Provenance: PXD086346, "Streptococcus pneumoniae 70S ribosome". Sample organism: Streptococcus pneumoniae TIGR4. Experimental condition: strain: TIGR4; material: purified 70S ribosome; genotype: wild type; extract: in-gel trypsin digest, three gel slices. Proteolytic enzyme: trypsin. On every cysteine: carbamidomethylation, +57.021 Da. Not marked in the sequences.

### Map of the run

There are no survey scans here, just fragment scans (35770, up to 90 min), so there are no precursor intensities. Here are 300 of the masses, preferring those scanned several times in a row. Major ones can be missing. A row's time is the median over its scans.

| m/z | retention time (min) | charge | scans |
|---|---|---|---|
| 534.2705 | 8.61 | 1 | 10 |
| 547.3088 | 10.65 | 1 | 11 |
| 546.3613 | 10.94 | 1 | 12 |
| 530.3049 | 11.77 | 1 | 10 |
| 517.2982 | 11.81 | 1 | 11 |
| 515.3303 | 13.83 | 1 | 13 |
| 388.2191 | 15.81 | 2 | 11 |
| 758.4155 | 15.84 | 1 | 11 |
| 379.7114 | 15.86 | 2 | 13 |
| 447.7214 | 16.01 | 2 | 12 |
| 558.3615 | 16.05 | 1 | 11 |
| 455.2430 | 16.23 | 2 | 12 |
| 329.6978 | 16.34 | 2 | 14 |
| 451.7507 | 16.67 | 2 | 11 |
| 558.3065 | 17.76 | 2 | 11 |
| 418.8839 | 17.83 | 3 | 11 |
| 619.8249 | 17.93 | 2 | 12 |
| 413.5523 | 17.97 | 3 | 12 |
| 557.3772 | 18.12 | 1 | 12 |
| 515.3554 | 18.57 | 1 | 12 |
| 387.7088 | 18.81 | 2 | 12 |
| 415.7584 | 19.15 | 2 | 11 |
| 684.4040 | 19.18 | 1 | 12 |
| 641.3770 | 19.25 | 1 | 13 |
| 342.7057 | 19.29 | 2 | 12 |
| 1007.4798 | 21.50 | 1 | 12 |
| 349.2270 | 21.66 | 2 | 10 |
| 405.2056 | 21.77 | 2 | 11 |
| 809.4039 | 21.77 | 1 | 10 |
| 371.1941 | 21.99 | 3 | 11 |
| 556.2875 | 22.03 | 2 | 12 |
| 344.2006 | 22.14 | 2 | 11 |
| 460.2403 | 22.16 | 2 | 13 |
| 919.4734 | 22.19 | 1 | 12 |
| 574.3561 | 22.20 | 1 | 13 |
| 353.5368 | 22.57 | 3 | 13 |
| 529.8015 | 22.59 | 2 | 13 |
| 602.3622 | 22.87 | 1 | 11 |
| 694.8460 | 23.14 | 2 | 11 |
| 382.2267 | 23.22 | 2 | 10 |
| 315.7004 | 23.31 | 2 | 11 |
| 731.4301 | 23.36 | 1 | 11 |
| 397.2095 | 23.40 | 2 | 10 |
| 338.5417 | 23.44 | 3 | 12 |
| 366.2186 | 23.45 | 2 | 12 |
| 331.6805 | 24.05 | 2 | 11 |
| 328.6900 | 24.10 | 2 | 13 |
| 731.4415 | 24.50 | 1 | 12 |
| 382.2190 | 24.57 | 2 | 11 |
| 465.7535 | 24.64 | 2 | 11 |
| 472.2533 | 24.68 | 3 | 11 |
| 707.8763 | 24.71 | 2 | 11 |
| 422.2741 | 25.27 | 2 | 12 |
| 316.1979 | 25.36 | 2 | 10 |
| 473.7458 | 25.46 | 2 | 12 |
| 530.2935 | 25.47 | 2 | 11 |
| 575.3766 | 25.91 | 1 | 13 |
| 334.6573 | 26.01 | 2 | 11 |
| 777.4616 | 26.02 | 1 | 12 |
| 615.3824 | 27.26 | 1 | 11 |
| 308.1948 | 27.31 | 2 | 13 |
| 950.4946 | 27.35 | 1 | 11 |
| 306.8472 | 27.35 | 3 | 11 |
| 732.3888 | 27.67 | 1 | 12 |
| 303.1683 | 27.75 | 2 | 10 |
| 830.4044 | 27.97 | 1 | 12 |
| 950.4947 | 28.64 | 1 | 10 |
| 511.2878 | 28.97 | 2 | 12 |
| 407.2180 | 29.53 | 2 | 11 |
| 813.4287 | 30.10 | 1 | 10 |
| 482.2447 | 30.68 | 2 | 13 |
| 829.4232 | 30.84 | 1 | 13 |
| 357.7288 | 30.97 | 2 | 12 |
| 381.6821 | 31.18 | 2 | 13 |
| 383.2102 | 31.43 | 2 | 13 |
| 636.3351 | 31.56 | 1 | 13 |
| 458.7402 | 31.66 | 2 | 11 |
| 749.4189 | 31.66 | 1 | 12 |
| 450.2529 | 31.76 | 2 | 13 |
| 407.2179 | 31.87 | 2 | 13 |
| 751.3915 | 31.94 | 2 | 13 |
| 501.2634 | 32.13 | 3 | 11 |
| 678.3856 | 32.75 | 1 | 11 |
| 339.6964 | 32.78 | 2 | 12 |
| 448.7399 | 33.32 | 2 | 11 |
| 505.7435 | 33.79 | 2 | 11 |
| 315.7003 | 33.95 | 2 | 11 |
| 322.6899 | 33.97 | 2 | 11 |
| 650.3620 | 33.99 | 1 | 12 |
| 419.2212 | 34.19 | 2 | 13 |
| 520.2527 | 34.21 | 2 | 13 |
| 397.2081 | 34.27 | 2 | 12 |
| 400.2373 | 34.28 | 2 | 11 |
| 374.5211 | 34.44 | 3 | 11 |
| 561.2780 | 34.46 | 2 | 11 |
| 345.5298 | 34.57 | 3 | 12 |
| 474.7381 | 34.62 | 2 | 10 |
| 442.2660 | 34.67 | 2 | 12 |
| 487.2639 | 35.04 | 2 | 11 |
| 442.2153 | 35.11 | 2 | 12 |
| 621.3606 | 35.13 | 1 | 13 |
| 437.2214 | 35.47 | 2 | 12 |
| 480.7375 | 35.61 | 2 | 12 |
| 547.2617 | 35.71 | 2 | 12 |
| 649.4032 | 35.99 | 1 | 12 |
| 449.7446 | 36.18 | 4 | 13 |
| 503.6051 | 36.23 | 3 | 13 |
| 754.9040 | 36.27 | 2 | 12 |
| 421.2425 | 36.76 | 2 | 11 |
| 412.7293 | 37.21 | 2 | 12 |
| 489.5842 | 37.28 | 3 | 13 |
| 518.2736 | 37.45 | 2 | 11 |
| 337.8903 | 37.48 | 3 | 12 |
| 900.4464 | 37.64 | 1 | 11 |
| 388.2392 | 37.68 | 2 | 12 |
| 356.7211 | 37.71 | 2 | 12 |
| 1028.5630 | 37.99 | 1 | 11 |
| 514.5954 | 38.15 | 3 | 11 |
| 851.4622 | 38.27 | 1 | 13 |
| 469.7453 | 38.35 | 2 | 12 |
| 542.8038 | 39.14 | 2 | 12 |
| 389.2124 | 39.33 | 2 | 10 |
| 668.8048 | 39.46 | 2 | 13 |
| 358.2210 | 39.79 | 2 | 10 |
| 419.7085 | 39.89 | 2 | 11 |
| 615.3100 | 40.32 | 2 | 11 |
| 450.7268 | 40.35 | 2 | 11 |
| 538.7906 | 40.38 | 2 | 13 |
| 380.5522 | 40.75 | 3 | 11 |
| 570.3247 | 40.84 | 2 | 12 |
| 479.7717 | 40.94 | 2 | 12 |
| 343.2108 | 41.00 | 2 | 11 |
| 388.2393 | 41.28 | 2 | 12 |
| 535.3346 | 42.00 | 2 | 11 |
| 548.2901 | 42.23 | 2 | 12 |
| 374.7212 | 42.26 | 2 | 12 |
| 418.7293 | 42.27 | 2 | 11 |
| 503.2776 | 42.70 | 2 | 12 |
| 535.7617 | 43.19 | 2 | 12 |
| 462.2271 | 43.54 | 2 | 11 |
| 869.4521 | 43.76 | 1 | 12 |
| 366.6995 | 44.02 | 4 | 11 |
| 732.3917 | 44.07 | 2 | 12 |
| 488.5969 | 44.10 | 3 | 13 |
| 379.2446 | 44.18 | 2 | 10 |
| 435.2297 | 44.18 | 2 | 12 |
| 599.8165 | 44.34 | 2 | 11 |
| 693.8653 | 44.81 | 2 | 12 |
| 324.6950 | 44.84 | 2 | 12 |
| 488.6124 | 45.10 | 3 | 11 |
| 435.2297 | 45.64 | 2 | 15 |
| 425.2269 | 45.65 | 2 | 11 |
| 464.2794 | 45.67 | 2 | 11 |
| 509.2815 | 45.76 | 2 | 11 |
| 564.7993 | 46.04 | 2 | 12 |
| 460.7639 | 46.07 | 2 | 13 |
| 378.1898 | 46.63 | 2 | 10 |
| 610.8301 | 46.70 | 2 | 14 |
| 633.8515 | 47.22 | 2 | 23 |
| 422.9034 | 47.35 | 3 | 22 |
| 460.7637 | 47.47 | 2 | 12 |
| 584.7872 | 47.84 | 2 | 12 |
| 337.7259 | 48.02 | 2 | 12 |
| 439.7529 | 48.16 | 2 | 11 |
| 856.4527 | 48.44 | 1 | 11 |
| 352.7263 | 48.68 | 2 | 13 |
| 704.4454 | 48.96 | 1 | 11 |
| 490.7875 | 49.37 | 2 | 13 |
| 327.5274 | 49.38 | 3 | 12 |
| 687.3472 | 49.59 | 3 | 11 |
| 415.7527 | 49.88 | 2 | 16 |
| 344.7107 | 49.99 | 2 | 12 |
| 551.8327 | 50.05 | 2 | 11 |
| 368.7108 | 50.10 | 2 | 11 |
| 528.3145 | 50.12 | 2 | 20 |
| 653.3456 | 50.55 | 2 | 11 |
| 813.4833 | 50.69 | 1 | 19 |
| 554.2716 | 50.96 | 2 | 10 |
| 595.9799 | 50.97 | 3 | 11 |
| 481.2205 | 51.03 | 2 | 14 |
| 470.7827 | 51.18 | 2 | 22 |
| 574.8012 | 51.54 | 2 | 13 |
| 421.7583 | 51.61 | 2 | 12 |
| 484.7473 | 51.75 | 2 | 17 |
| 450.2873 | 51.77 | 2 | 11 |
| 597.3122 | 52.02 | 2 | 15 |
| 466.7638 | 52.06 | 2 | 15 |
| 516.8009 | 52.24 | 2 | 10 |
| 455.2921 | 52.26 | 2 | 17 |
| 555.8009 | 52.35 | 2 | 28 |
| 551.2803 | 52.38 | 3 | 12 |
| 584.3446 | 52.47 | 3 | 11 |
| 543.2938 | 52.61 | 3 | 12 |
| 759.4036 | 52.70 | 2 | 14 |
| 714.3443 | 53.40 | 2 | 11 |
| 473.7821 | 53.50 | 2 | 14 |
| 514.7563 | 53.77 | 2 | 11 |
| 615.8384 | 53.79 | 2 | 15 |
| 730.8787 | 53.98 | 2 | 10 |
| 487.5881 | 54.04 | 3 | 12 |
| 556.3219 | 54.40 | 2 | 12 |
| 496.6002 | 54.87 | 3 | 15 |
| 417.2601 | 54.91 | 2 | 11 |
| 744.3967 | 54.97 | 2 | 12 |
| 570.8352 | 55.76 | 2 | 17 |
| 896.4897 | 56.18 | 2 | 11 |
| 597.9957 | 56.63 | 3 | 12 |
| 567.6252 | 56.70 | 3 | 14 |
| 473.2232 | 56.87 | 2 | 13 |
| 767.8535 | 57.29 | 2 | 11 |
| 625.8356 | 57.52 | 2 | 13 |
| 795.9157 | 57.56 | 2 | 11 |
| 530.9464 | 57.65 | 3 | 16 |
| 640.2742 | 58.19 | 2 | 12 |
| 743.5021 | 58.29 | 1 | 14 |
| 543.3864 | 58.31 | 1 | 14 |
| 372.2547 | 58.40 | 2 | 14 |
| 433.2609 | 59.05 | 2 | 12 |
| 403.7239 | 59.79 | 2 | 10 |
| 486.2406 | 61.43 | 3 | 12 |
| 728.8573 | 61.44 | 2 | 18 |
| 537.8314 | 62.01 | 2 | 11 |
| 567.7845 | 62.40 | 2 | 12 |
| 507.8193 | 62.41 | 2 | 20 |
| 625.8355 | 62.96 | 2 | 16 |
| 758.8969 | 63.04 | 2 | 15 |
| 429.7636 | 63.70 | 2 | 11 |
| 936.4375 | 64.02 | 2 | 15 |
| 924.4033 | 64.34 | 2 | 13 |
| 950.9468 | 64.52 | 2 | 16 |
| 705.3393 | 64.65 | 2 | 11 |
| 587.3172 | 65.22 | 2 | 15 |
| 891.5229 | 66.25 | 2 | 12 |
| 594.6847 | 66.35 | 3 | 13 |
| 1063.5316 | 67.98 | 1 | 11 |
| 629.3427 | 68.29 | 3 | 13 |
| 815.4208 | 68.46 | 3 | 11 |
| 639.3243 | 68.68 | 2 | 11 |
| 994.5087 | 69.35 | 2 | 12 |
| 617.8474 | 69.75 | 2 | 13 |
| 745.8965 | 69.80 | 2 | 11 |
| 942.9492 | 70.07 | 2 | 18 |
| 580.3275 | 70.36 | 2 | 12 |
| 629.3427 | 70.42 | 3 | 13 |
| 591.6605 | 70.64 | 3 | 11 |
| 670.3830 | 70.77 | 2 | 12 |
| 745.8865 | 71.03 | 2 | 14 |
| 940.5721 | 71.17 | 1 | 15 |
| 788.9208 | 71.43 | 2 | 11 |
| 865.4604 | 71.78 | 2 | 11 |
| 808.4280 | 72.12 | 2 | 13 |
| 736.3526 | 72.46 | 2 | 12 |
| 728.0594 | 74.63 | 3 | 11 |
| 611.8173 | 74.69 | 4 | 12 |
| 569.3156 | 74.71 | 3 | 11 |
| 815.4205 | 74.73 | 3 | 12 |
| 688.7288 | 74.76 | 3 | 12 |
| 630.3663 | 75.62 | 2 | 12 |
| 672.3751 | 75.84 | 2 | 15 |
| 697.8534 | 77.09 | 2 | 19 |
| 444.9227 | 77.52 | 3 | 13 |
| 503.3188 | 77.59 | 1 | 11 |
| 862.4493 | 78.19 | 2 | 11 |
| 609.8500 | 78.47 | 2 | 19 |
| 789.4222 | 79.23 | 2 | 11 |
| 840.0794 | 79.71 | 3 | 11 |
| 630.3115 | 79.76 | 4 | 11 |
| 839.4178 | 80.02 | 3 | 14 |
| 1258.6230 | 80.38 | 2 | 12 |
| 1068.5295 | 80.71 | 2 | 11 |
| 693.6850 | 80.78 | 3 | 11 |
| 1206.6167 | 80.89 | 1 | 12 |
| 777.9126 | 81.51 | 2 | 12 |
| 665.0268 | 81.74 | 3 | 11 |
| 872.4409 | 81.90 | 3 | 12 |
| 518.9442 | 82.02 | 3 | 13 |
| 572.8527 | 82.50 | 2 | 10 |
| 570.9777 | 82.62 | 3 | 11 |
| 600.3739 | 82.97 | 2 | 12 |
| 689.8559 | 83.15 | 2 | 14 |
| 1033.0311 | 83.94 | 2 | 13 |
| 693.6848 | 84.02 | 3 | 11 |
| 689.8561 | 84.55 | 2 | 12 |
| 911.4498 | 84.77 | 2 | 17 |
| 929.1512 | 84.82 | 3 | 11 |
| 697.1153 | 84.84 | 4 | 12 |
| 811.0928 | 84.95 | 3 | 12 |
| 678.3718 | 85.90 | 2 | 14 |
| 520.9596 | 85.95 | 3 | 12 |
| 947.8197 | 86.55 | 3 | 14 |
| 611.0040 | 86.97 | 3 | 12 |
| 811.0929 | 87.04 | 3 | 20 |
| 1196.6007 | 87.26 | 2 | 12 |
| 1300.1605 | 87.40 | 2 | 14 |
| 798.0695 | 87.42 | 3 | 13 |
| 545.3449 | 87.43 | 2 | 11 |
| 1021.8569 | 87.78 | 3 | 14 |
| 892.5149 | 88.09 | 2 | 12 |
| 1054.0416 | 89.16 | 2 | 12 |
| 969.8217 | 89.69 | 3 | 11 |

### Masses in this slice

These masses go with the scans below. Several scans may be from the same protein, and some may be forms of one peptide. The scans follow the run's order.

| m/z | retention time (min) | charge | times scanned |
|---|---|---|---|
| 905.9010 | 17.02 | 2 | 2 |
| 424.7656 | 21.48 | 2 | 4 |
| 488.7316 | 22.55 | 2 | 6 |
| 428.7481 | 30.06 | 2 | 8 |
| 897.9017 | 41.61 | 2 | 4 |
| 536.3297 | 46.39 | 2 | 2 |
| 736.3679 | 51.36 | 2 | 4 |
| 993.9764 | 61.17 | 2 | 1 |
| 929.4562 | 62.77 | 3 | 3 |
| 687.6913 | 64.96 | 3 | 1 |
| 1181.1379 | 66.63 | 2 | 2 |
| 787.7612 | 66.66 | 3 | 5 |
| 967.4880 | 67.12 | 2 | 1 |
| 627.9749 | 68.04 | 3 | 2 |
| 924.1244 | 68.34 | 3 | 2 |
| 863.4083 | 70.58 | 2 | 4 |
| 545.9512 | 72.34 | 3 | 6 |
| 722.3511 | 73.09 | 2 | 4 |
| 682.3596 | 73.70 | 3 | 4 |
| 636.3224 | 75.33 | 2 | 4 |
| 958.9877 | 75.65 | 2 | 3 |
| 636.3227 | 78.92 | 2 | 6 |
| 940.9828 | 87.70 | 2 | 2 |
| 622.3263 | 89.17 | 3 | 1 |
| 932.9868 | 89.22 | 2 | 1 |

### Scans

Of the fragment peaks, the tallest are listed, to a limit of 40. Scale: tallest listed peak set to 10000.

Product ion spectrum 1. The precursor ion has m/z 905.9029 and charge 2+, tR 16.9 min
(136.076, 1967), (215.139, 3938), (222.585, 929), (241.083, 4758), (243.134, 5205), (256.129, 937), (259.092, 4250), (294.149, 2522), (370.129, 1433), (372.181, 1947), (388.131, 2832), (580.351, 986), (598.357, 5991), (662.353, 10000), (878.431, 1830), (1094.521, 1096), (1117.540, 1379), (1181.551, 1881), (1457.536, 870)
Peak labels: 294.15 is y2, 662.35 is y6, 878.43 is y8, 1094.52 is y10, 1181.55 is y11, 243.13 is b2, 372.18 is b3, 598.36 is y6-CH4SO, 1117.54 is y11-CH4SO, 215.14 is a2, 241.08 is internal EE-H2O, 256.13 is internal PGT, 259.09 is internal EE
Matches:
1. IEEEESSESEPGTIM(+15.99)K [very likely]

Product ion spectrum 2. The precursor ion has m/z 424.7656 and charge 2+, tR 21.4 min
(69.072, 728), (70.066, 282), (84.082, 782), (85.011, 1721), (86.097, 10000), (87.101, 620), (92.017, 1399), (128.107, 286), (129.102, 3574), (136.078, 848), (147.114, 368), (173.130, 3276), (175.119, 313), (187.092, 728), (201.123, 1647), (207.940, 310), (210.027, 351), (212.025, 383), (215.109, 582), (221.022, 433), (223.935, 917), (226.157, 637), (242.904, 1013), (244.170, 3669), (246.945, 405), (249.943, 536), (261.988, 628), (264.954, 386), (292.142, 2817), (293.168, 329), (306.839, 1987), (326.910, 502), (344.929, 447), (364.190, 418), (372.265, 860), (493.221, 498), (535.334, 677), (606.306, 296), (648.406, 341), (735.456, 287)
Peak labels: 147.11 is y1, 244.17 is y2, 372.27 is y3, 535.33 is y4, 648.41 is y5, 735.46 is y6, 201.12 is b2, 129.10 is y1-H2O, 226.16 is y2-H2O, 173.13 is a2, 364.19 is internal SIY, 70.07 is immonium P, 84.08 is immonium K-NH3, 86.10 is immonium L/I, 136.08 is immonium Y, 87.10 is immonium L/I isotope
Matches:
1. ISIYKPK [near certain]

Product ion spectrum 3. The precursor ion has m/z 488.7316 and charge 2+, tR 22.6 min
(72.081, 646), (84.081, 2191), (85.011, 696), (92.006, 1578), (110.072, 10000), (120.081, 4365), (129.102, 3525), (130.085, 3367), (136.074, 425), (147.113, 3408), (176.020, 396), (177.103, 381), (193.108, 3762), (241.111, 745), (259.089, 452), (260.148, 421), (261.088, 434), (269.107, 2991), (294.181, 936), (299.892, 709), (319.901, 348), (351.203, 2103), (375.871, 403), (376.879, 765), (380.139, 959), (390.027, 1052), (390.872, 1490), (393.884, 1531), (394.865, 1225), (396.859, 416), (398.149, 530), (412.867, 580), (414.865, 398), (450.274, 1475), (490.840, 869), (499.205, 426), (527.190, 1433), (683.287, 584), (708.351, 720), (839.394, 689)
Peak labels: 147.11 is y1, 294.18 is y2, 351.20 is y3, 450.27 is y4, 708.35 is y6, 839.39 is y7, 269.11 is b2, 398.15 is b3, 527.19 is b4, 683.29 is b6, 129.10 is y1-H2O, 130.09 is y1-NH3, 380.14 is b3-H2O, 241.11 is a2, 72.08 is immonium V, 84.08 is immonium K-NH3, 110.07 is immonium H, 120.08 is immonium F
Matches:
1. HMEEVGFK [near certain]

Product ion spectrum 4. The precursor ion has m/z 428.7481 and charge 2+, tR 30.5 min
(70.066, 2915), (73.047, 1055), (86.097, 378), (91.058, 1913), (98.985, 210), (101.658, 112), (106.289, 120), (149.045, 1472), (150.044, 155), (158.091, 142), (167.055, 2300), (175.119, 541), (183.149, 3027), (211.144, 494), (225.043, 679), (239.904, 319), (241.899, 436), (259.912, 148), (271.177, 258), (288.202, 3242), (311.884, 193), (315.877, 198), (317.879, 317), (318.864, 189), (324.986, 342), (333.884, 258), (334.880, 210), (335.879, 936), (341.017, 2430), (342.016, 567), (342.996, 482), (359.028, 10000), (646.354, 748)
Peak labels: 175.12 is y1, 288.20 is y2, 646.35 is y6, 211.14 is b2, 158.09 is y1-NH3, 271.18 is y2-NH3, 183.15 is a2, 70.07 is immonium P, 86.10 is immonium L/I
Matches:
1. PITAADIR [very likely]

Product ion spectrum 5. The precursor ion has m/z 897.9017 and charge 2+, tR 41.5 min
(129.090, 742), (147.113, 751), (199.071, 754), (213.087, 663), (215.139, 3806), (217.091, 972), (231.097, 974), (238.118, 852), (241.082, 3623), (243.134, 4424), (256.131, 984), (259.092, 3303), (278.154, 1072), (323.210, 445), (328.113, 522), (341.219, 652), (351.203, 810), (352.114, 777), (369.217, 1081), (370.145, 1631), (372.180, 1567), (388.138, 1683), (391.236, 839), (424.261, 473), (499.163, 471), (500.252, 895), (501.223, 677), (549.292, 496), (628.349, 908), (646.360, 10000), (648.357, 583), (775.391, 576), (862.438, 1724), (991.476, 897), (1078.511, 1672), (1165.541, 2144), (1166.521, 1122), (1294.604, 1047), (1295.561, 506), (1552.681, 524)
Relative to scan 1, this peptide measures about 16.00 Da lighter. Shared peaks include scan 1's b2 and b3. Moved by the same mass: scan 1's y2 to 278.15, y6 to 646.36, y8 to 862.44, y10 to 1078.51, y11 to 1165.54.
Peak labels: 147.11 is y1, 278.15 is y2, 391.24 is y3, 646.36 is y6, 862.44 is y8, 991.48 is y9, 1078.51 is y10, 1165.54 is y11, 1294.60 is y12, 1552.68 is y14, 243.13 is b2, 372.18 is b3, 501.22 is b4, 628.35 is y6-H2O, 215.14 is a2, 231.10 is internal EE-CO, 238.12 is internal PGT-H2O, 241.08 is internal EE-H2O, 256.13 is internal PGT, 259.09 is internal EE, 388.14 is internal EEE, 500.25 is internal PGTIM
Matches:
1. IEEEESSESEPGTIMK [near certain]

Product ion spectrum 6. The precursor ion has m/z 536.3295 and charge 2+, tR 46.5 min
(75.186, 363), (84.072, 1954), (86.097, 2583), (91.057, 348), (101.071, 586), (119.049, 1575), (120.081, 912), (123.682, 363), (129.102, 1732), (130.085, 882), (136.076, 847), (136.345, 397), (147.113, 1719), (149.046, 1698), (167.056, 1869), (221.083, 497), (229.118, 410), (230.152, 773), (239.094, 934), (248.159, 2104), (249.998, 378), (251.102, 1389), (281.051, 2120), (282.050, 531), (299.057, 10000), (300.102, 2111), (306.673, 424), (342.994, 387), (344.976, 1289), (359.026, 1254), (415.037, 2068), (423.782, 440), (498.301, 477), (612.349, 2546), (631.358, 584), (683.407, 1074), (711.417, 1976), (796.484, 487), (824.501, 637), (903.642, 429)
Peak labels: 147.11 is y1, 248.16 is y2, 498.30 is b4, 612.35 is b5, 711.42 is b6, 824.50 is b7, 129.10 is y1-H2O, 130.09 is y1-NH3, 230.15 is y2-H2O, 86.10 is immonium L/I
Matches:
1. REIVNVLTK [near certain]

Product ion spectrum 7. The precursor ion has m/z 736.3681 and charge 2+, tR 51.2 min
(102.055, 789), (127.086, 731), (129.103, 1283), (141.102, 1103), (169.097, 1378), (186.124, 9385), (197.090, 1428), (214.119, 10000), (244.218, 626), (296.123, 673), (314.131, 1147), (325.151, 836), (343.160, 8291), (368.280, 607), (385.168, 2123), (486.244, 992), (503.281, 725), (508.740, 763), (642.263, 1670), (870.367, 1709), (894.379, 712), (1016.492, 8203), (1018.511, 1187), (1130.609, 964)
Peak labels: 503.28 is y4, 1016.49 is y9, 508.74 is y9 2+, 214.12 is b2, 343.16 is b3, 129.10 is y1-H2O, 197.09 is b2-NH3, 325.15 is b3-H2O, 186.12 is a2, 141.10 is internal PA-CO, 169.10 is internal PA, 385.17 is internal PATD, 102.06 is immonium E
Matches:
1. NVEIPATDEQLDK [very likely]

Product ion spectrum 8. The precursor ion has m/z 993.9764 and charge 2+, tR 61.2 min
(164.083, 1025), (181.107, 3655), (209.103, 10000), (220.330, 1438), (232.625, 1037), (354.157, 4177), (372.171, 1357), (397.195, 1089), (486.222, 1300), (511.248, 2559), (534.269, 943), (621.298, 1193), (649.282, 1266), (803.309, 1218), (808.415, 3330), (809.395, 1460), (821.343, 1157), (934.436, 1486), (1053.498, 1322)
Peak labels: 511.25 is y4, 808.42 is y7, 1053.50 is y9, 209.10 is b2, 821.34 is b7, 934.44 is b8, 354.16 is b3-H2O, 181.11 is a2
Matches:
1. HAYNYTAIMNPTVNSYK [very likely]

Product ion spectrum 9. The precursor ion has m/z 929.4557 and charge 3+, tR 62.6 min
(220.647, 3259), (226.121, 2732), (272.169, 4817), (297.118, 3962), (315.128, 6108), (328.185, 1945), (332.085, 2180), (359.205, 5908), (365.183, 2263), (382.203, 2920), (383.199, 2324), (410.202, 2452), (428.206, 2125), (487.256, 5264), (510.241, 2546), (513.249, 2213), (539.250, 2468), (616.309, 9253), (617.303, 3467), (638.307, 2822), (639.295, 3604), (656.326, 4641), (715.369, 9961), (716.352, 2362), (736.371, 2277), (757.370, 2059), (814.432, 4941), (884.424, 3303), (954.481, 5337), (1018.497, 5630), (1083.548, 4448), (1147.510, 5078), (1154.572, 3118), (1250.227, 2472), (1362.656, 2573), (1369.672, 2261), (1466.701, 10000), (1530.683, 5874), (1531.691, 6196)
Peak labels: 272.17 is y2, 359.21 is y3, 487.26 is y4, 616.31 is y5, 715.37 is y6, 814.43 is y7, 1018.50 is y9, 1362.66 is y13, 1530.68 is y15, 315.13 is b3, 428.21 is b4, 656.33 is b6, 884.42 is b8, 1154.57 is y11-CH4SO, 297.12 is b3-H2O, 410.20 is b4-H2O, 539.25 is b5-H2O, 638.31 is b6-H2O, 639.30 is b6-NH3, 328.19 is internal EVV, 1531.69 is y15 isotope
Matches:
1. EANIEVVEVTTAPAGSAEGM(+15.99)VVEQSPR [very likely]

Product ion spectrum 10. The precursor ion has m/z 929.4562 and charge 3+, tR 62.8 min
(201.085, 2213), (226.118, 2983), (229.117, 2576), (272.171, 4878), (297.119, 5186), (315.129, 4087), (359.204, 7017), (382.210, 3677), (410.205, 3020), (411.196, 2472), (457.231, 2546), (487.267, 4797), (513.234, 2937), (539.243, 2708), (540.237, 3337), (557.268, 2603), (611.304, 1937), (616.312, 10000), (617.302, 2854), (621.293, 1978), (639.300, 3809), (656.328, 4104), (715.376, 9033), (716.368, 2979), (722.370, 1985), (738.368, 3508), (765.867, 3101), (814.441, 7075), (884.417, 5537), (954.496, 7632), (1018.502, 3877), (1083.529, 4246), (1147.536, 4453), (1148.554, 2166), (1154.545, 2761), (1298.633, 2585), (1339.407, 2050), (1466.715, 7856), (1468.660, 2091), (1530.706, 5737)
Same precursor as scan 9 and at about the same time. Recurring here: that scan's y2, y3, y4, y5, y6, y7, y9 and y15.
Peak labels: 272.17 is y2, 359.20 is y3, 487.27 is y4, 616.31 is y5, 715.38 is y6, 814.44 is y7, 1018.50 is y9, 1147.54 is y10, 1530.71 is y15, 765.87 is y15 2+, 201.09 is b2, 315.13 is b3, 656.33 is b6, 954.50 is y9-CH4SO, 1298.63 is y13-CH4SO, 1466.72 is y15-CH4SO, 297.12 is b3-H2O, 410.21 is b4-H2O, 411.20 is b4-NH3, 539.24 is b5-H2O, 540.24 is b5-NH3, 639.30 is b6-NH3, 738.37 is b7-NH3, 226.12 is internal PAG, 229.12 is internal EV, 457.23 is internal EVVE, 513.23 is internal PAGSAE
Matches:
1. EANIEVVEVTTAPAGSAEGM(+15.99)VVEQSPR [very likely]

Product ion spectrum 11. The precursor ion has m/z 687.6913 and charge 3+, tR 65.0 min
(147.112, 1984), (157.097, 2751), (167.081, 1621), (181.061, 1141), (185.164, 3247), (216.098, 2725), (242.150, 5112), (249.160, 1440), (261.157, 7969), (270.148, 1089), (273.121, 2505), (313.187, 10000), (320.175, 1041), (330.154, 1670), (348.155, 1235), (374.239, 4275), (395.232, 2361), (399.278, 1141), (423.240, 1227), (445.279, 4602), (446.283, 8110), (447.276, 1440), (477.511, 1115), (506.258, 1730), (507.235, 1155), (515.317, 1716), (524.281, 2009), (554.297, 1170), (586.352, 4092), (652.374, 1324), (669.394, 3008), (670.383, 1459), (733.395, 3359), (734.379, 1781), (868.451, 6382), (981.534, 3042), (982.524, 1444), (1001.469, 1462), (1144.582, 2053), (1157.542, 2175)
Peak labels: 147.11 is y1, 395.23 is y3, 524.28 is y4, 868.45 is y8, 981.53 is y9, 1144.58 is y10, 515.32 is b5, 586.35 is b6, 733.40 is b7, 506.26 is y4-H2O, 507.24 is y4-NH3, 249.16 is b5-H2O 2+, 669.39 is b7-CH4SO, 348.16 is internal PSY
Matches:
1. KVTSVAM(+15.99)PSYIGSSLEFTK [near certain]

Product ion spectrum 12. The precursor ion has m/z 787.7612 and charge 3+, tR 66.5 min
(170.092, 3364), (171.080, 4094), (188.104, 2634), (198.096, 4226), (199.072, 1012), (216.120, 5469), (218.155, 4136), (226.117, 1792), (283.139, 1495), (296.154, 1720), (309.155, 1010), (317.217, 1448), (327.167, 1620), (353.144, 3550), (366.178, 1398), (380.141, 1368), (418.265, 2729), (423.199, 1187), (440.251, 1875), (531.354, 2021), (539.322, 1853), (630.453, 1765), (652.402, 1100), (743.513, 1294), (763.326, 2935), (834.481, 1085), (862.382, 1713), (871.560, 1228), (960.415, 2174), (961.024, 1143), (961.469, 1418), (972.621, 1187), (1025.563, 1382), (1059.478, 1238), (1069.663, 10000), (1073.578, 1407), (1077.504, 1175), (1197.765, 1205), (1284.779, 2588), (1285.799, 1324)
Peak labels: 317.22 is y3, 418.27 is y4, 531.35 is y5, 743.51 is y7, 871.56 is y8, 972.62 is y9, 1069.66 is y10, 1197.77 is y11, 1284.78 is y12, 961.02 is y18 2+, 1073.58 is y21 2+, 1077.50 is b11, 199.07 is b2-NH3, 353.14 is b4-NH3, 423.20 is b5-H2O, 960.42 is b10-H2O, 1059.48 is b11-H2O, 188.10 is a2, 226.12 is internal PGA, 283.14 is internal PGAG, 309.16 is internal PTQ-H2O, 327.17 is internal PTQ, 440.25 is internal PTQI, 539.32 is internal PTQIV, 652.40 is internal PTQIVL
Matches:
1. QSPGAGTTYDVSKPTQIVLTVAK [near certain]

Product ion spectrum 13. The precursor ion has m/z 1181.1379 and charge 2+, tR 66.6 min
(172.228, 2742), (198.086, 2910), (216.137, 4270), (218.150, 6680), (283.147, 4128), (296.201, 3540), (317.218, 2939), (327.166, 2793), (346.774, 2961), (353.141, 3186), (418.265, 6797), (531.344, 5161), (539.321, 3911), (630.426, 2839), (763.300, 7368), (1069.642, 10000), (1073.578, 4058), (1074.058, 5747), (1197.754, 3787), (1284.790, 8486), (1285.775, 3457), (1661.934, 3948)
Same neutral mass as scan 12, in a different charge state and at about the same time. The peaks in common include scan 12's y3, y4, y5, y10, y11, y12 and y21 2+.
Peak labels: 218.15 is y2, 317.22 is y3, 418.27 is y4, 531.34 is y5, 630.43 is y6, 1069.64 is y10, 1197.75 is y11, 1284.79 is y12, 1661.93 is y15, 1073.58 is y21 2+, 198.09 is b2-H2O, 353.14 is b4-NH3, 327.17 is internal PTQ, 539.32 is internal PTQIV
Matches:
1. QSPGAGTTYDVSKPTQIVLTVAK [very likely]

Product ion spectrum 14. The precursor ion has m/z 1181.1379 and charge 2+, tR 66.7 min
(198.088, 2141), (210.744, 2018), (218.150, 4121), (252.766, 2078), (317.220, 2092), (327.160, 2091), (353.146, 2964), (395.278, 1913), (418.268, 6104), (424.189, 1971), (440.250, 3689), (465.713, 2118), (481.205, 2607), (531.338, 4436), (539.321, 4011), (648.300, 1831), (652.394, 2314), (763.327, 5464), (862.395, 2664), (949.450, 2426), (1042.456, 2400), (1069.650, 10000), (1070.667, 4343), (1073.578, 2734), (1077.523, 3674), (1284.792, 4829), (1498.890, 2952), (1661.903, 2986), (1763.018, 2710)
Same precursor as scan 13 and at about the same time. The peaks in common include that scan's y2, y3, y4, y10, y12 and y21 2+.
Peak labels: 218.15 is y2, 317.22 is y3, 418.27 is y4, 1069.65 is y10, 1284.79 is y12, 1498.89 is y14, 1763.02 is y16, 1073.58 is y21 2+, 198.09 is b2-H2O, 353.15 is b4-NH3, 424.19 is b5-NH3, 481.21 is b6-NH3, 440.25 is internal PTQI, 539.32 is internal PTQIV
Matches:
1. QSPGAGTTYDVSKPTQIVLTVAK [very likely]

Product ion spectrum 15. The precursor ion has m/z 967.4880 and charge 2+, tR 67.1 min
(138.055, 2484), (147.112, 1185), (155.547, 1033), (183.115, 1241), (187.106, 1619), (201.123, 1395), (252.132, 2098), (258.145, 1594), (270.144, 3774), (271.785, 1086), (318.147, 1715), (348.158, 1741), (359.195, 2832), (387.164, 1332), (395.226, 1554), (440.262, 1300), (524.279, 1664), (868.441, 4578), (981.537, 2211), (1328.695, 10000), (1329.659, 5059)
Peak labels: 147.11 is y1, 395.23 is y3, 524.28 is y4, 868.44 is y8, 981.54 is y9, 1328.70 is y12, 201.12 is b2, 183.12 is b2-H2O, 270.14 is b3-H2O, 187.11 is internal SV, 258.15 is internal SVA, 318.15 is internal VAM(+15.99), 348.16 is internal PSY, 359.20 is internal TSVA
Matches:
1. VTSVAM(+15.99)PSYIGSSLEFTK as its M+1 isotope [very likely]

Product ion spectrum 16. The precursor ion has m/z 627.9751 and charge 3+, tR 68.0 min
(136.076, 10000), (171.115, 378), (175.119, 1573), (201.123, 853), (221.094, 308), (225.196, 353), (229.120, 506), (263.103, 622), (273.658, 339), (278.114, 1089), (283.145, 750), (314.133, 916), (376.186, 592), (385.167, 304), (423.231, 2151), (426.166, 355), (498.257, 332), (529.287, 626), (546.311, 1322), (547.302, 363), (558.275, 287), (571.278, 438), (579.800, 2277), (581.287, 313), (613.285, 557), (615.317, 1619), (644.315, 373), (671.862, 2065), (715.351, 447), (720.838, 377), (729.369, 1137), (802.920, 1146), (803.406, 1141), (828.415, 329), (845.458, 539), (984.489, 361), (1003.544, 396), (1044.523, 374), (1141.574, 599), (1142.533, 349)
Peak labels: 175.12 is y1, 546.31 is y4, 273.66 is y4 2+, 845.46 is y7, 423.23 is y7 2+, 579.80 is y10 2+, 615.32 is y11 2+, 671.86 is y12 2+, 729.37 is y13 2+, 802.92 is y14 2+, 278.11 is b3, 529.29 is y4-NH3, 644.32 is y5-NH3, 715.35 is y6-NH3, 1044.52 is y9-NH3, 1141.57 is y10-NH3, 571.28 is y10-NH3 2+, 201.12 is internal DL-CO, 221.09 is internal GY, 229.12 is internal DL, 263.10 is internal FD, 314.13 is internal PTD, 376.19 is internal FDL, 426.17 is internal YFD, 498.26 is internal PTDLA, 613.29 is internal PTDLAD, 136.08 is immonium Y
Matches:
1. GGYFDLAPTDLADNTRR [near certain]

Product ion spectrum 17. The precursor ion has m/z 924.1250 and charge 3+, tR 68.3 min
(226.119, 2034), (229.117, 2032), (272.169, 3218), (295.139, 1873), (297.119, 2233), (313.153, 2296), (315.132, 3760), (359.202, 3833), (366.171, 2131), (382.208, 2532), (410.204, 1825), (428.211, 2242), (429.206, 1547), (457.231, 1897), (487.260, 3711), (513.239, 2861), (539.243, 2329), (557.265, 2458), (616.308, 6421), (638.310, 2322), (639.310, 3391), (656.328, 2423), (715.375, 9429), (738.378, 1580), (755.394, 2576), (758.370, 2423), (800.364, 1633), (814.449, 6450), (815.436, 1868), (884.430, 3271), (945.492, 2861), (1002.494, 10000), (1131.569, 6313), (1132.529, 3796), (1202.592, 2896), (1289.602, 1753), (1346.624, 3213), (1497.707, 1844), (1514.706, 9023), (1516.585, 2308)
Compared with scan 9, the neutral mass is about 15.99 Da lighter. Shared peaks include scan 9's b6, b8, y2, y3, y4, y5, y6 and y7. Moved by the same mass: that scan's y9 to 1002.49, y15 to 1514.71.
Peak labels: 272.17 is y2, 359.20 is y3, 487.26 is y4, 616.31 is y5, 715.38 is y6, 814.45 is y7, 945.49 is y8, 1002.49 is y9, 1202.59 is y11, 1289.60 is y12, 1346.62 is y13, 1514.71 is y15, 315.13 is b3, 428.21 is b4, 557.27 is b5, 656.33 is b6, 755.39 is b7, 884.43 is b8, 1497.71 is y15-NH3, 297.12 is b3-H2O, 410.20 is b4-H2O, 539.24 is b5-H2O, 638.31 is b6-H2O, 639.31 is b6-NH3, 738.38 is b7-NH3, 226.12 is internal PAG, 229.12 is internal EV, 295.14 is internal QSP-H2O, 313.15 is internal QSP, 457.23 is internal EVVE
Matches:
1. EANIEVVEVTTAPAGSAEGMVVEQSPR [near certain]

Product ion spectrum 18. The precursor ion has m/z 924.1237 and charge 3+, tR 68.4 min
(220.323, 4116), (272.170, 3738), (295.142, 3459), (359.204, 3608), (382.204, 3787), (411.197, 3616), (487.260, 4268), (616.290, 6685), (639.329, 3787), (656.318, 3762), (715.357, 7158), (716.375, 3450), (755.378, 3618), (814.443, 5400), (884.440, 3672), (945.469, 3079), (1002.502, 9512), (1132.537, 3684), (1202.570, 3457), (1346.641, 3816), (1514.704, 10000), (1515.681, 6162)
The same precursor as scan 17 and at about the same time. Shared peaks include scan 17's y2, y3, y4, y7, y9, y11, y13 and y15.
Peak labels: 272.17 is y2, 359.20 is y3, 487.26 is y4, 814.44 is y7, 945.47 is y8, 1002.50 is y9, 1202.57 is y11, 1346.64 is y13, 1514.70 is y15, 656.32 is b6, 884.44 is b8
Matches:
1. EANIEVVEVTTAPAGSAEGMVVEQSPR [very likely]

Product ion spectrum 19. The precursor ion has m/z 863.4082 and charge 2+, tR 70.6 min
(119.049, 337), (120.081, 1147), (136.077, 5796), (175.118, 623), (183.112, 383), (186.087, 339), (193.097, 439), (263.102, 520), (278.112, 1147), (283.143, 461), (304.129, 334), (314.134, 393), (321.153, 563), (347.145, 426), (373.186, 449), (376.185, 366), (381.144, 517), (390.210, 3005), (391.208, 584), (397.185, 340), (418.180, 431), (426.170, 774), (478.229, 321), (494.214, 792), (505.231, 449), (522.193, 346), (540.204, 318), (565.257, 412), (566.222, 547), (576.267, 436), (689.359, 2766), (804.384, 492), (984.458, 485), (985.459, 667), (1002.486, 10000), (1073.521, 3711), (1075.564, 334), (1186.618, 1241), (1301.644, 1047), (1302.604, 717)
Relative to scan 16, this peptide measures about 156.10 Da lighter. Shared peaks include that scan's b3 and y1. Moved by the same mass: scan 16's y4 to 390.21 (y3 here), y7 to 689.36 (y6 here).
Peak labels: 175.12 is y1, 390.21 is y3, 505.23 is y4, 576.27 is y5, 689.36 is y6, 804.38 is y7, 1002.49 is y9, 1073.52 is y10, 1186.62 is y11, 1301.64 is y12, 278.11 is b3, 540.20 is b5, 373.19 is y3-NH3, 984.46 is y9-H2O, 985.46 is y9-NH3, 522.19 is b5-H2O, 263.10 is internal FD, 314.13 is internal PTD, 376.19 is internal FDL, 120.08 is immonium F, 136.08 is immonium Y
Matches:
1. GGYFDLAPTDLADNTR [near certain]

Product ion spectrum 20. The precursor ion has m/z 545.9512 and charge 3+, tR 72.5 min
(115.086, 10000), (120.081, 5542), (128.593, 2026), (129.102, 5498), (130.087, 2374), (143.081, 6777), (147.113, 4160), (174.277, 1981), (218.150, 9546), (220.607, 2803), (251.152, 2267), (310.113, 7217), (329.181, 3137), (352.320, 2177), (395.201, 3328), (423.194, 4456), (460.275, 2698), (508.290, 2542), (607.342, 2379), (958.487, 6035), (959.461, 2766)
Peak labels: 147.11 is y1, 218.15 is y2, 460.28 is y4, 607.34 is y5, 958.49 is y8, 143.08 is b2, 129.10 is y1-H2O, 130.09 is y1-NH3, 329.18 is y3-H2O, 115.09 is a2, 251.15 is internal HI, 310.11 is internal GDH, 120.08 is immonium F
Matches:
1. AALGDHIYTSFLEAK [very likely]

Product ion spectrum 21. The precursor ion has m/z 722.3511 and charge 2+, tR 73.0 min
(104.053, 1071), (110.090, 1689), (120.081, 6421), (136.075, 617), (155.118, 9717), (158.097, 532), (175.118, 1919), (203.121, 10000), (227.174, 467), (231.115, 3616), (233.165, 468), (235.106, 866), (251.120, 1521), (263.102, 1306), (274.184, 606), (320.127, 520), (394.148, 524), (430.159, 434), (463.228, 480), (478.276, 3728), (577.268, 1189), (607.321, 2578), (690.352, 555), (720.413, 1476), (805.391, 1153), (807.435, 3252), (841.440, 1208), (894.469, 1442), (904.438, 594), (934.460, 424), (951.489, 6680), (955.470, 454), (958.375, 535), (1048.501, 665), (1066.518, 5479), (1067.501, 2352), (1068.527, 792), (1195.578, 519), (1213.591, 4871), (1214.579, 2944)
Peak labels: 175.12 is y1, 274.18 is y2, 478.28 is y4, 607.32 is y5, 720.41 is y6, 807.44 is y7, 894.47 is y8, 951.49 is y9, 1066.52 is y10, 1213.59 is y11, 231.12 is b2, 934.46 is y9-NH3, 1048.50 is y10-H2O, 1195.58 is y11-H2O, 203.12 is a2, 235.11 is internal FD-CO, 263.10 is internal FD, 104.05 is immonium M, 120.08 is immonium F
Matches:
1. VMFDGSSIEGFVR [near certain]

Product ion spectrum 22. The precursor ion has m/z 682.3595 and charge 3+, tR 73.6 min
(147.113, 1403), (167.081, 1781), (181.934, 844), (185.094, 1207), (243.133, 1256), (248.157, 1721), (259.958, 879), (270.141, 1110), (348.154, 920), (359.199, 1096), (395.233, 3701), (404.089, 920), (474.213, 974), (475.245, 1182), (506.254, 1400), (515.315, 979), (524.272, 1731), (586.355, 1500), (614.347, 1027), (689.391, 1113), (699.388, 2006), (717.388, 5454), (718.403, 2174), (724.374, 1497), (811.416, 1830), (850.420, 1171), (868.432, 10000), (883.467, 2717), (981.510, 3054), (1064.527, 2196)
Relative to scan 11, the neutral mass is about 16.00 Da lighter. The peaks in common include scan 11's b5, b6, y1, y3, y4 and y8. Shifted by that mass: that scan's b7 to 717.39.
Peak labels: 147.11 is y1, 248.16 is y2, 395.23 is y3, 524.27 is y4, 724.37 is y6, 811.42 is y7, 868.43 is y8, 981.51 is y9, 515.32 is b5, 586.36 is b6, 717.39 is b7, 359.20 is b7 2+, 1064.53 is b10, 506.25 is y4-H2O, 850.42 is y8-H2O, 699.39 is b7-H2O, 883.47 is b9-H2O, 689.39 is a7, 243.13 is internal LE, 348.15 is internal PSY
Matches:
1. KVTSVAMPSYIGSSLEFTK [near certain]

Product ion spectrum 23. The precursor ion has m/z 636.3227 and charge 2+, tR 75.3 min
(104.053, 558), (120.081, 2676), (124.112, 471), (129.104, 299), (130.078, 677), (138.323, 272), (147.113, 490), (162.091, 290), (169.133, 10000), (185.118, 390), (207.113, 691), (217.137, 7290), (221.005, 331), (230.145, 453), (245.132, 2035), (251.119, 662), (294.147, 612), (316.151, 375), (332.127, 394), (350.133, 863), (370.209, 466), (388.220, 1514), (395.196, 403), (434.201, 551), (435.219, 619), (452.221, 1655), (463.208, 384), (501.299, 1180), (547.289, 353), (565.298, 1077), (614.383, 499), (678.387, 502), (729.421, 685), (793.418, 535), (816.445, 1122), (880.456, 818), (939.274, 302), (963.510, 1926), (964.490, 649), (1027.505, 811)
Peak labels: 147.11 is y1, 294.15 is y2, 395.20 is y3, 452.22 is y4, 565.30 is y5, 678.39 is y6, 793.42 is y7, 880.46 is y8, 1027.51 is y9, 245.13 is b2, 129.10 is y1-H2O, 388.22 is y4-CH4SO, 434.20 is y4-H2O, 547.29 is y5-H2O, 614.38 is y6-CH4SO, 816.45 is y8-CH4SO, 963.51 is y9-CH4SO, 217.14 is a2, 316.15 is internal SDI, 332.13 is internal FSD-H2O, 350.13 is internal FSD, 104.05 is immonium M, 120.08 is immonium F
Matches:
1. LMFSDILGTM(+15.99)K [near certain]

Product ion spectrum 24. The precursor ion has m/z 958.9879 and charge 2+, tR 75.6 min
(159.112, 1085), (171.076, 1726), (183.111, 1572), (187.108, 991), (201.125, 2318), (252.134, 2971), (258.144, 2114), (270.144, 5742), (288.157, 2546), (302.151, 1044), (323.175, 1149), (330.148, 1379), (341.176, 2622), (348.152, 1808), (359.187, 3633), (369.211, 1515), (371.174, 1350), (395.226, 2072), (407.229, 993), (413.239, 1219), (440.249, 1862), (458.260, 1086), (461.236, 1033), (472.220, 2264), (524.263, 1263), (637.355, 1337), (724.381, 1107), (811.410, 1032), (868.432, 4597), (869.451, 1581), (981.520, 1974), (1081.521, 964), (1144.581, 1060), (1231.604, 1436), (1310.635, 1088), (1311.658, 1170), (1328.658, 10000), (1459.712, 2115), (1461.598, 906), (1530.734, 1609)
Against scan 22, the neutral mass is about 128.10 Da lighter. Shared peaks include scan 22's y3, y4, y6, y7, y8 and y9. Shifted by that mass: scan 22's b6 to 458.26 (b5 here).
Peak labels: 395.23 is y3, 524.26 is y4, 637.36 is y5, 724.38 is y6, 811.41 is y7, 868.43 is y8, 981.52 is y9, 1144.58 is y10, 1231.60 is y11, 1328.66 is y12, 1459.71 is y13, 1530.73 is y14, 201.13 is b2, 288.16 is b3, 458.26 is b5, 1310.64 is y12-H2O, 1311.66 is y12-NH3, 183.11 is b2-H2O, 270.14 is b3-H2O, 369.21 is b4-H2O, 440.25 is b5-H2O, 159.11 is internal SV-CO, 187.11 is internal SV, 258.14 is internal SVA, 302.15 is internal VAM, 348.15 is internal PSY, 359.19 is internal TSVA, 461.24 is internal PSYI
Matches:
1. VTSVAMPSYIGSSLEFTK [near certain]

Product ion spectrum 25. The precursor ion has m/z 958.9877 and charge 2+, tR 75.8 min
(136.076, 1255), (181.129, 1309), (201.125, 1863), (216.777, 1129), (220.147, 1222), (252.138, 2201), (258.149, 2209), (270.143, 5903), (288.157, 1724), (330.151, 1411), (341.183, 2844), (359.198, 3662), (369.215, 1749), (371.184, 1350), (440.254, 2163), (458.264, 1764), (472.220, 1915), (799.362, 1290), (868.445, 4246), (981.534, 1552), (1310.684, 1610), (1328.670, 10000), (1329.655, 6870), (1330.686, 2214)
Same precursor as scan 24 and at about the same time. Shared peaks include that scan's b2, b3, b5, y8, y9 and y12.
Peak labels: 868.45 is y8, 981.53 is y9, 1328.67 is y12, 201.13 is b2, 288.16 is b3, 458.26 is b5, 1310.68 is y12-H2O, 270.14 is b3-H2O, 369.22 is b4-H2O, 440.25 is b5-H2O, 258.15 is internal SVA, 136.08 is immonium Y
Matches:
1. VTSVAMPSYIGSSLEFTK [very likely]

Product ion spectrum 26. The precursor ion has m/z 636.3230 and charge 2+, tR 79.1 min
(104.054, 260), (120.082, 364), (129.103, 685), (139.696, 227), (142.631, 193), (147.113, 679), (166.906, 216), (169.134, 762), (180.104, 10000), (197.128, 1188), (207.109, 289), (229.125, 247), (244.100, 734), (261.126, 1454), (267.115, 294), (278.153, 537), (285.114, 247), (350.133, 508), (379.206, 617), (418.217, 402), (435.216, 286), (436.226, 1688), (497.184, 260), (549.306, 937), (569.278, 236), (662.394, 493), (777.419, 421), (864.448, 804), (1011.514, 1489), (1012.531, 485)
Peak labels: 147.11 is y1, 278.15 is y2, 379.21 is y3, 436.23 is y4, 549.31 is y5, 662.39 is y6, 777.42 is y7, 864.45 is y8, 1011.51 is y9, 261.13 is b2, 129.10 is y1-H2O, 418.22 is y4-H2O, 197.13 is b2-CH4SO, 350.13 is internal FSD, 104.05 is immonium M, 120.08 is immonium F
Matches:
1. LM(+15.99)FSDILGTMK [near certain]

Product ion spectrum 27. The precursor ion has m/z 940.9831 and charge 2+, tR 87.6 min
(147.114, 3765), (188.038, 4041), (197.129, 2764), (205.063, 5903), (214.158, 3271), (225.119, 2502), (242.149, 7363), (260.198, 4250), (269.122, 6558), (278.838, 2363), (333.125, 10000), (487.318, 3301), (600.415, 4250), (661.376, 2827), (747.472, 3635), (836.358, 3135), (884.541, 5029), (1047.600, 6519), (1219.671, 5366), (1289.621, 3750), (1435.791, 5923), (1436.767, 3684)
Peak labels: 147.11 is y1, 260.20 is y2, 487.32 is y5, 600.42 is y6, 747.47 is y7, 884.54 is y8, 1047.60 is y9, 1219.67 is y11, 205.06 is b2, 333.13 is b3, 242.15 is internal QL
Matches:
1. GM(+15.99)QLSETAYHFLGGLIK [near certain]

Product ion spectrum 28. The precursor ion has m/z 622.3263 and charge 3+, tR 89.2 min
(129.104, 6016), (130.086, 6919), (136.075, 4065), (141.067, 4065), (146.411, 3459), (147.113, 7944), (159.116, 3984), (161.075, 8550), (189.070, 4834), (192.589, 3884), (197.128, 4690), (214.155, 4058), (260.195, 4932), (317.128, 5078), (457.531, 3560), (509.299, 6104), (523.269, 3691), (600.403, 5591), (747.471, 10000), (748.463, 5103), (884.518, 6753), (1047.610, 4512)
Against scan 27, this peptide measures about 15.99 Da lighter. Recurring here: scan 27's y1, y2, y6, y7 and y9. Shifted by that mass: that scan's b2 to 189.07, b3 to 317.13.
Peak labels: 147.11 is y1, 260.20 is y2, 600.40 is y6, 747.47 is y7, 884.52 is y8, 1047.61 is y9, 189.07 is b2, 317.13 is b3, 129.10 is y1-H2O, 130.09 is y1-NH3, 161.08 is a2, 136.08 is immonium Y
Matches:
1. GMQLSETAYHFLGGLIK [near certain]

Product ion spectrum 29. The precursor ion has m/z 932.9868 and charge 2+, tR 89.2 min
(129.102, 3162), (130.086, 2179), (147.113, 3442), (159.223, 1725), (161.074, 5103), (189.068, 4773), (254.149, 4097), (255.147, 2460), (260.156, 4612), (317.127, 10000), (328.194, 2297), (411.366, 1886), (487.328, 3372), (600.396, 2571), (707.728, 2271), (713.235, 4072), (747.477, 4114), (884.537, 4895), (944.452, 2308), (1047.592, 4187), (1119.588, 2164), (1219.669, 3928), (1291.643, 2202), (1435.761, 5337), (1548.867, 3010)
The same neutral mass as scan 28, in a different charge state and at about the same time. Recurring here: scan 28's b2, b3, y1, y6, y7, y8 and y9.
Peak labels: 147.11 is y1, 487.33 is y5, 600.40 is y6, 747.48 is y7, 884.54 is y8, 1047.59 is y9, 1219.67 is y11, 1435.76 is y13, 1548.87 is y14, 189.07 is b2, 317.13 is b3, 129.10 is y1-H2O, 130.09 is y1-NH3, 161.07 is a2
Matches:
1. GMQLSETAYHFLGGLIK [near certain]

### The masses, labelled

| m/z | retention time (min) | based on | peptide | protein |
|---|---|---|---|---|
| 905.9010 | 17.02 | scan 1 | IEEEESSESEPGTIM(+15.99)K | stkP |
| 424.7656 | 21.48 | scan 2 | ISIYKPK | stkP |
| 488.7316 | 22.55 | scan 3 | HMEEVGFK | glnA |
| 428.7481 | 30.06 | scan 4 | PITAADIR | glnA |
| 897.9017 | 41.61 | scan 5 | IEEEESSESEPGTIMK | stkP |
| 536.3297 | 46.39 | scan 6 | REIVNVLTK | glnA |
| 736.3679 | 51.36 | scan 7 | NVEIPATDEQLDK | glnA |
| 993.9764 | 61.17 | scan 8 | HAYNYTAIMNPTVNSYK | glnA |
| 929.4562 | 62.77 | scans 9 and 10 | EANIEVVEVTTAPAGSAEGM(+15.99)VVEQSPR | stkP |
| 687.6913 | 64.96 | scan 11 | KVTSVAM(+15.99)PSYIGSSLEFTK | stkP |
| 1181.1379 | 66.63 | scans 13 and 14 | QSPGAGTTYDVSKPTQIVLTVAK | stkP |
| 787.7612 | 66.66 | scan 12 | QSPGAGTTYDVSKPTQIVLTVAK | stkP |
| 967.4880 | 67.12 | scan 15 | VTSVAM(+15.99)PSYIGSSLEFTK as its M+1 isotope | stkP |
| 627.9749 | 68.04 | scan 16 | GGYFDLAPTDLADNTRR | glnA |
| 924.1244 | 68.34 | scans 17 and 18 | EANIEVVEVTTAPAGSAEGMVVEQSPR | stkP |
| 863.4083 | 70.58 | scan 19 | GGYFDLAPTDLADNTR | glnA |
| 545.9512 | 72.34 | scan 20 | AALGDHIYTSFLEAK | glnA |
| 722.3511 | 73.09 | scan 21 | VMFDGSSIEGFVR | glnA |
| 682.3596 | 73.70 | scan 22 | KVTSVAMPSYIGSSLEFTK | stkP |
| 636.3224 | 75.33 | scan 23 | LMFSDILGTM(+15.99)K | glnA |
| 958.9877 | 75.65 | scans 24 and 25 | VTSVAMPSYIGSSLEFTK | stkP |
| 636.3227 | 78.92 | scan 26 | LM(+15.99)FSDILGTMK | glnA |
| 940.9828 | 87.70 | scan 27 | GM(+15.99)QLSETAYHFLGGLIK | glnA |
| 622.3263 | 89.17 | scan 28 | GMQLSETAYHFLGGLIK | glnA |
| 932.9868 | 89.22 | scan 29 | GMQLSETAYHFLGGLIK | glnA |

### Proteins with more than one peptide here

- Scans 1, 2, 5, 9, 10, 11, 12, 13, 14, 15, 17, 18, 22, 24 and 25: 6 peptides of Serine/threonine-protein kinase StkP (stkP, Q97PA9). These scans cover residues 539-596, 607-633 and 647-653 of its 659 residues.
- Scans 3, 4, 6, 7, 8, 16, 19, 20, 21, 23, 26, 27, 28 and 29: 11 peptides of Glutamine synthetase (glnA, A0A0H2UNQ5). These scans cover residues 2-9, 22-45, 51-63, 119-126, 155-179, 268-301 and 411-425 of its 448 residues.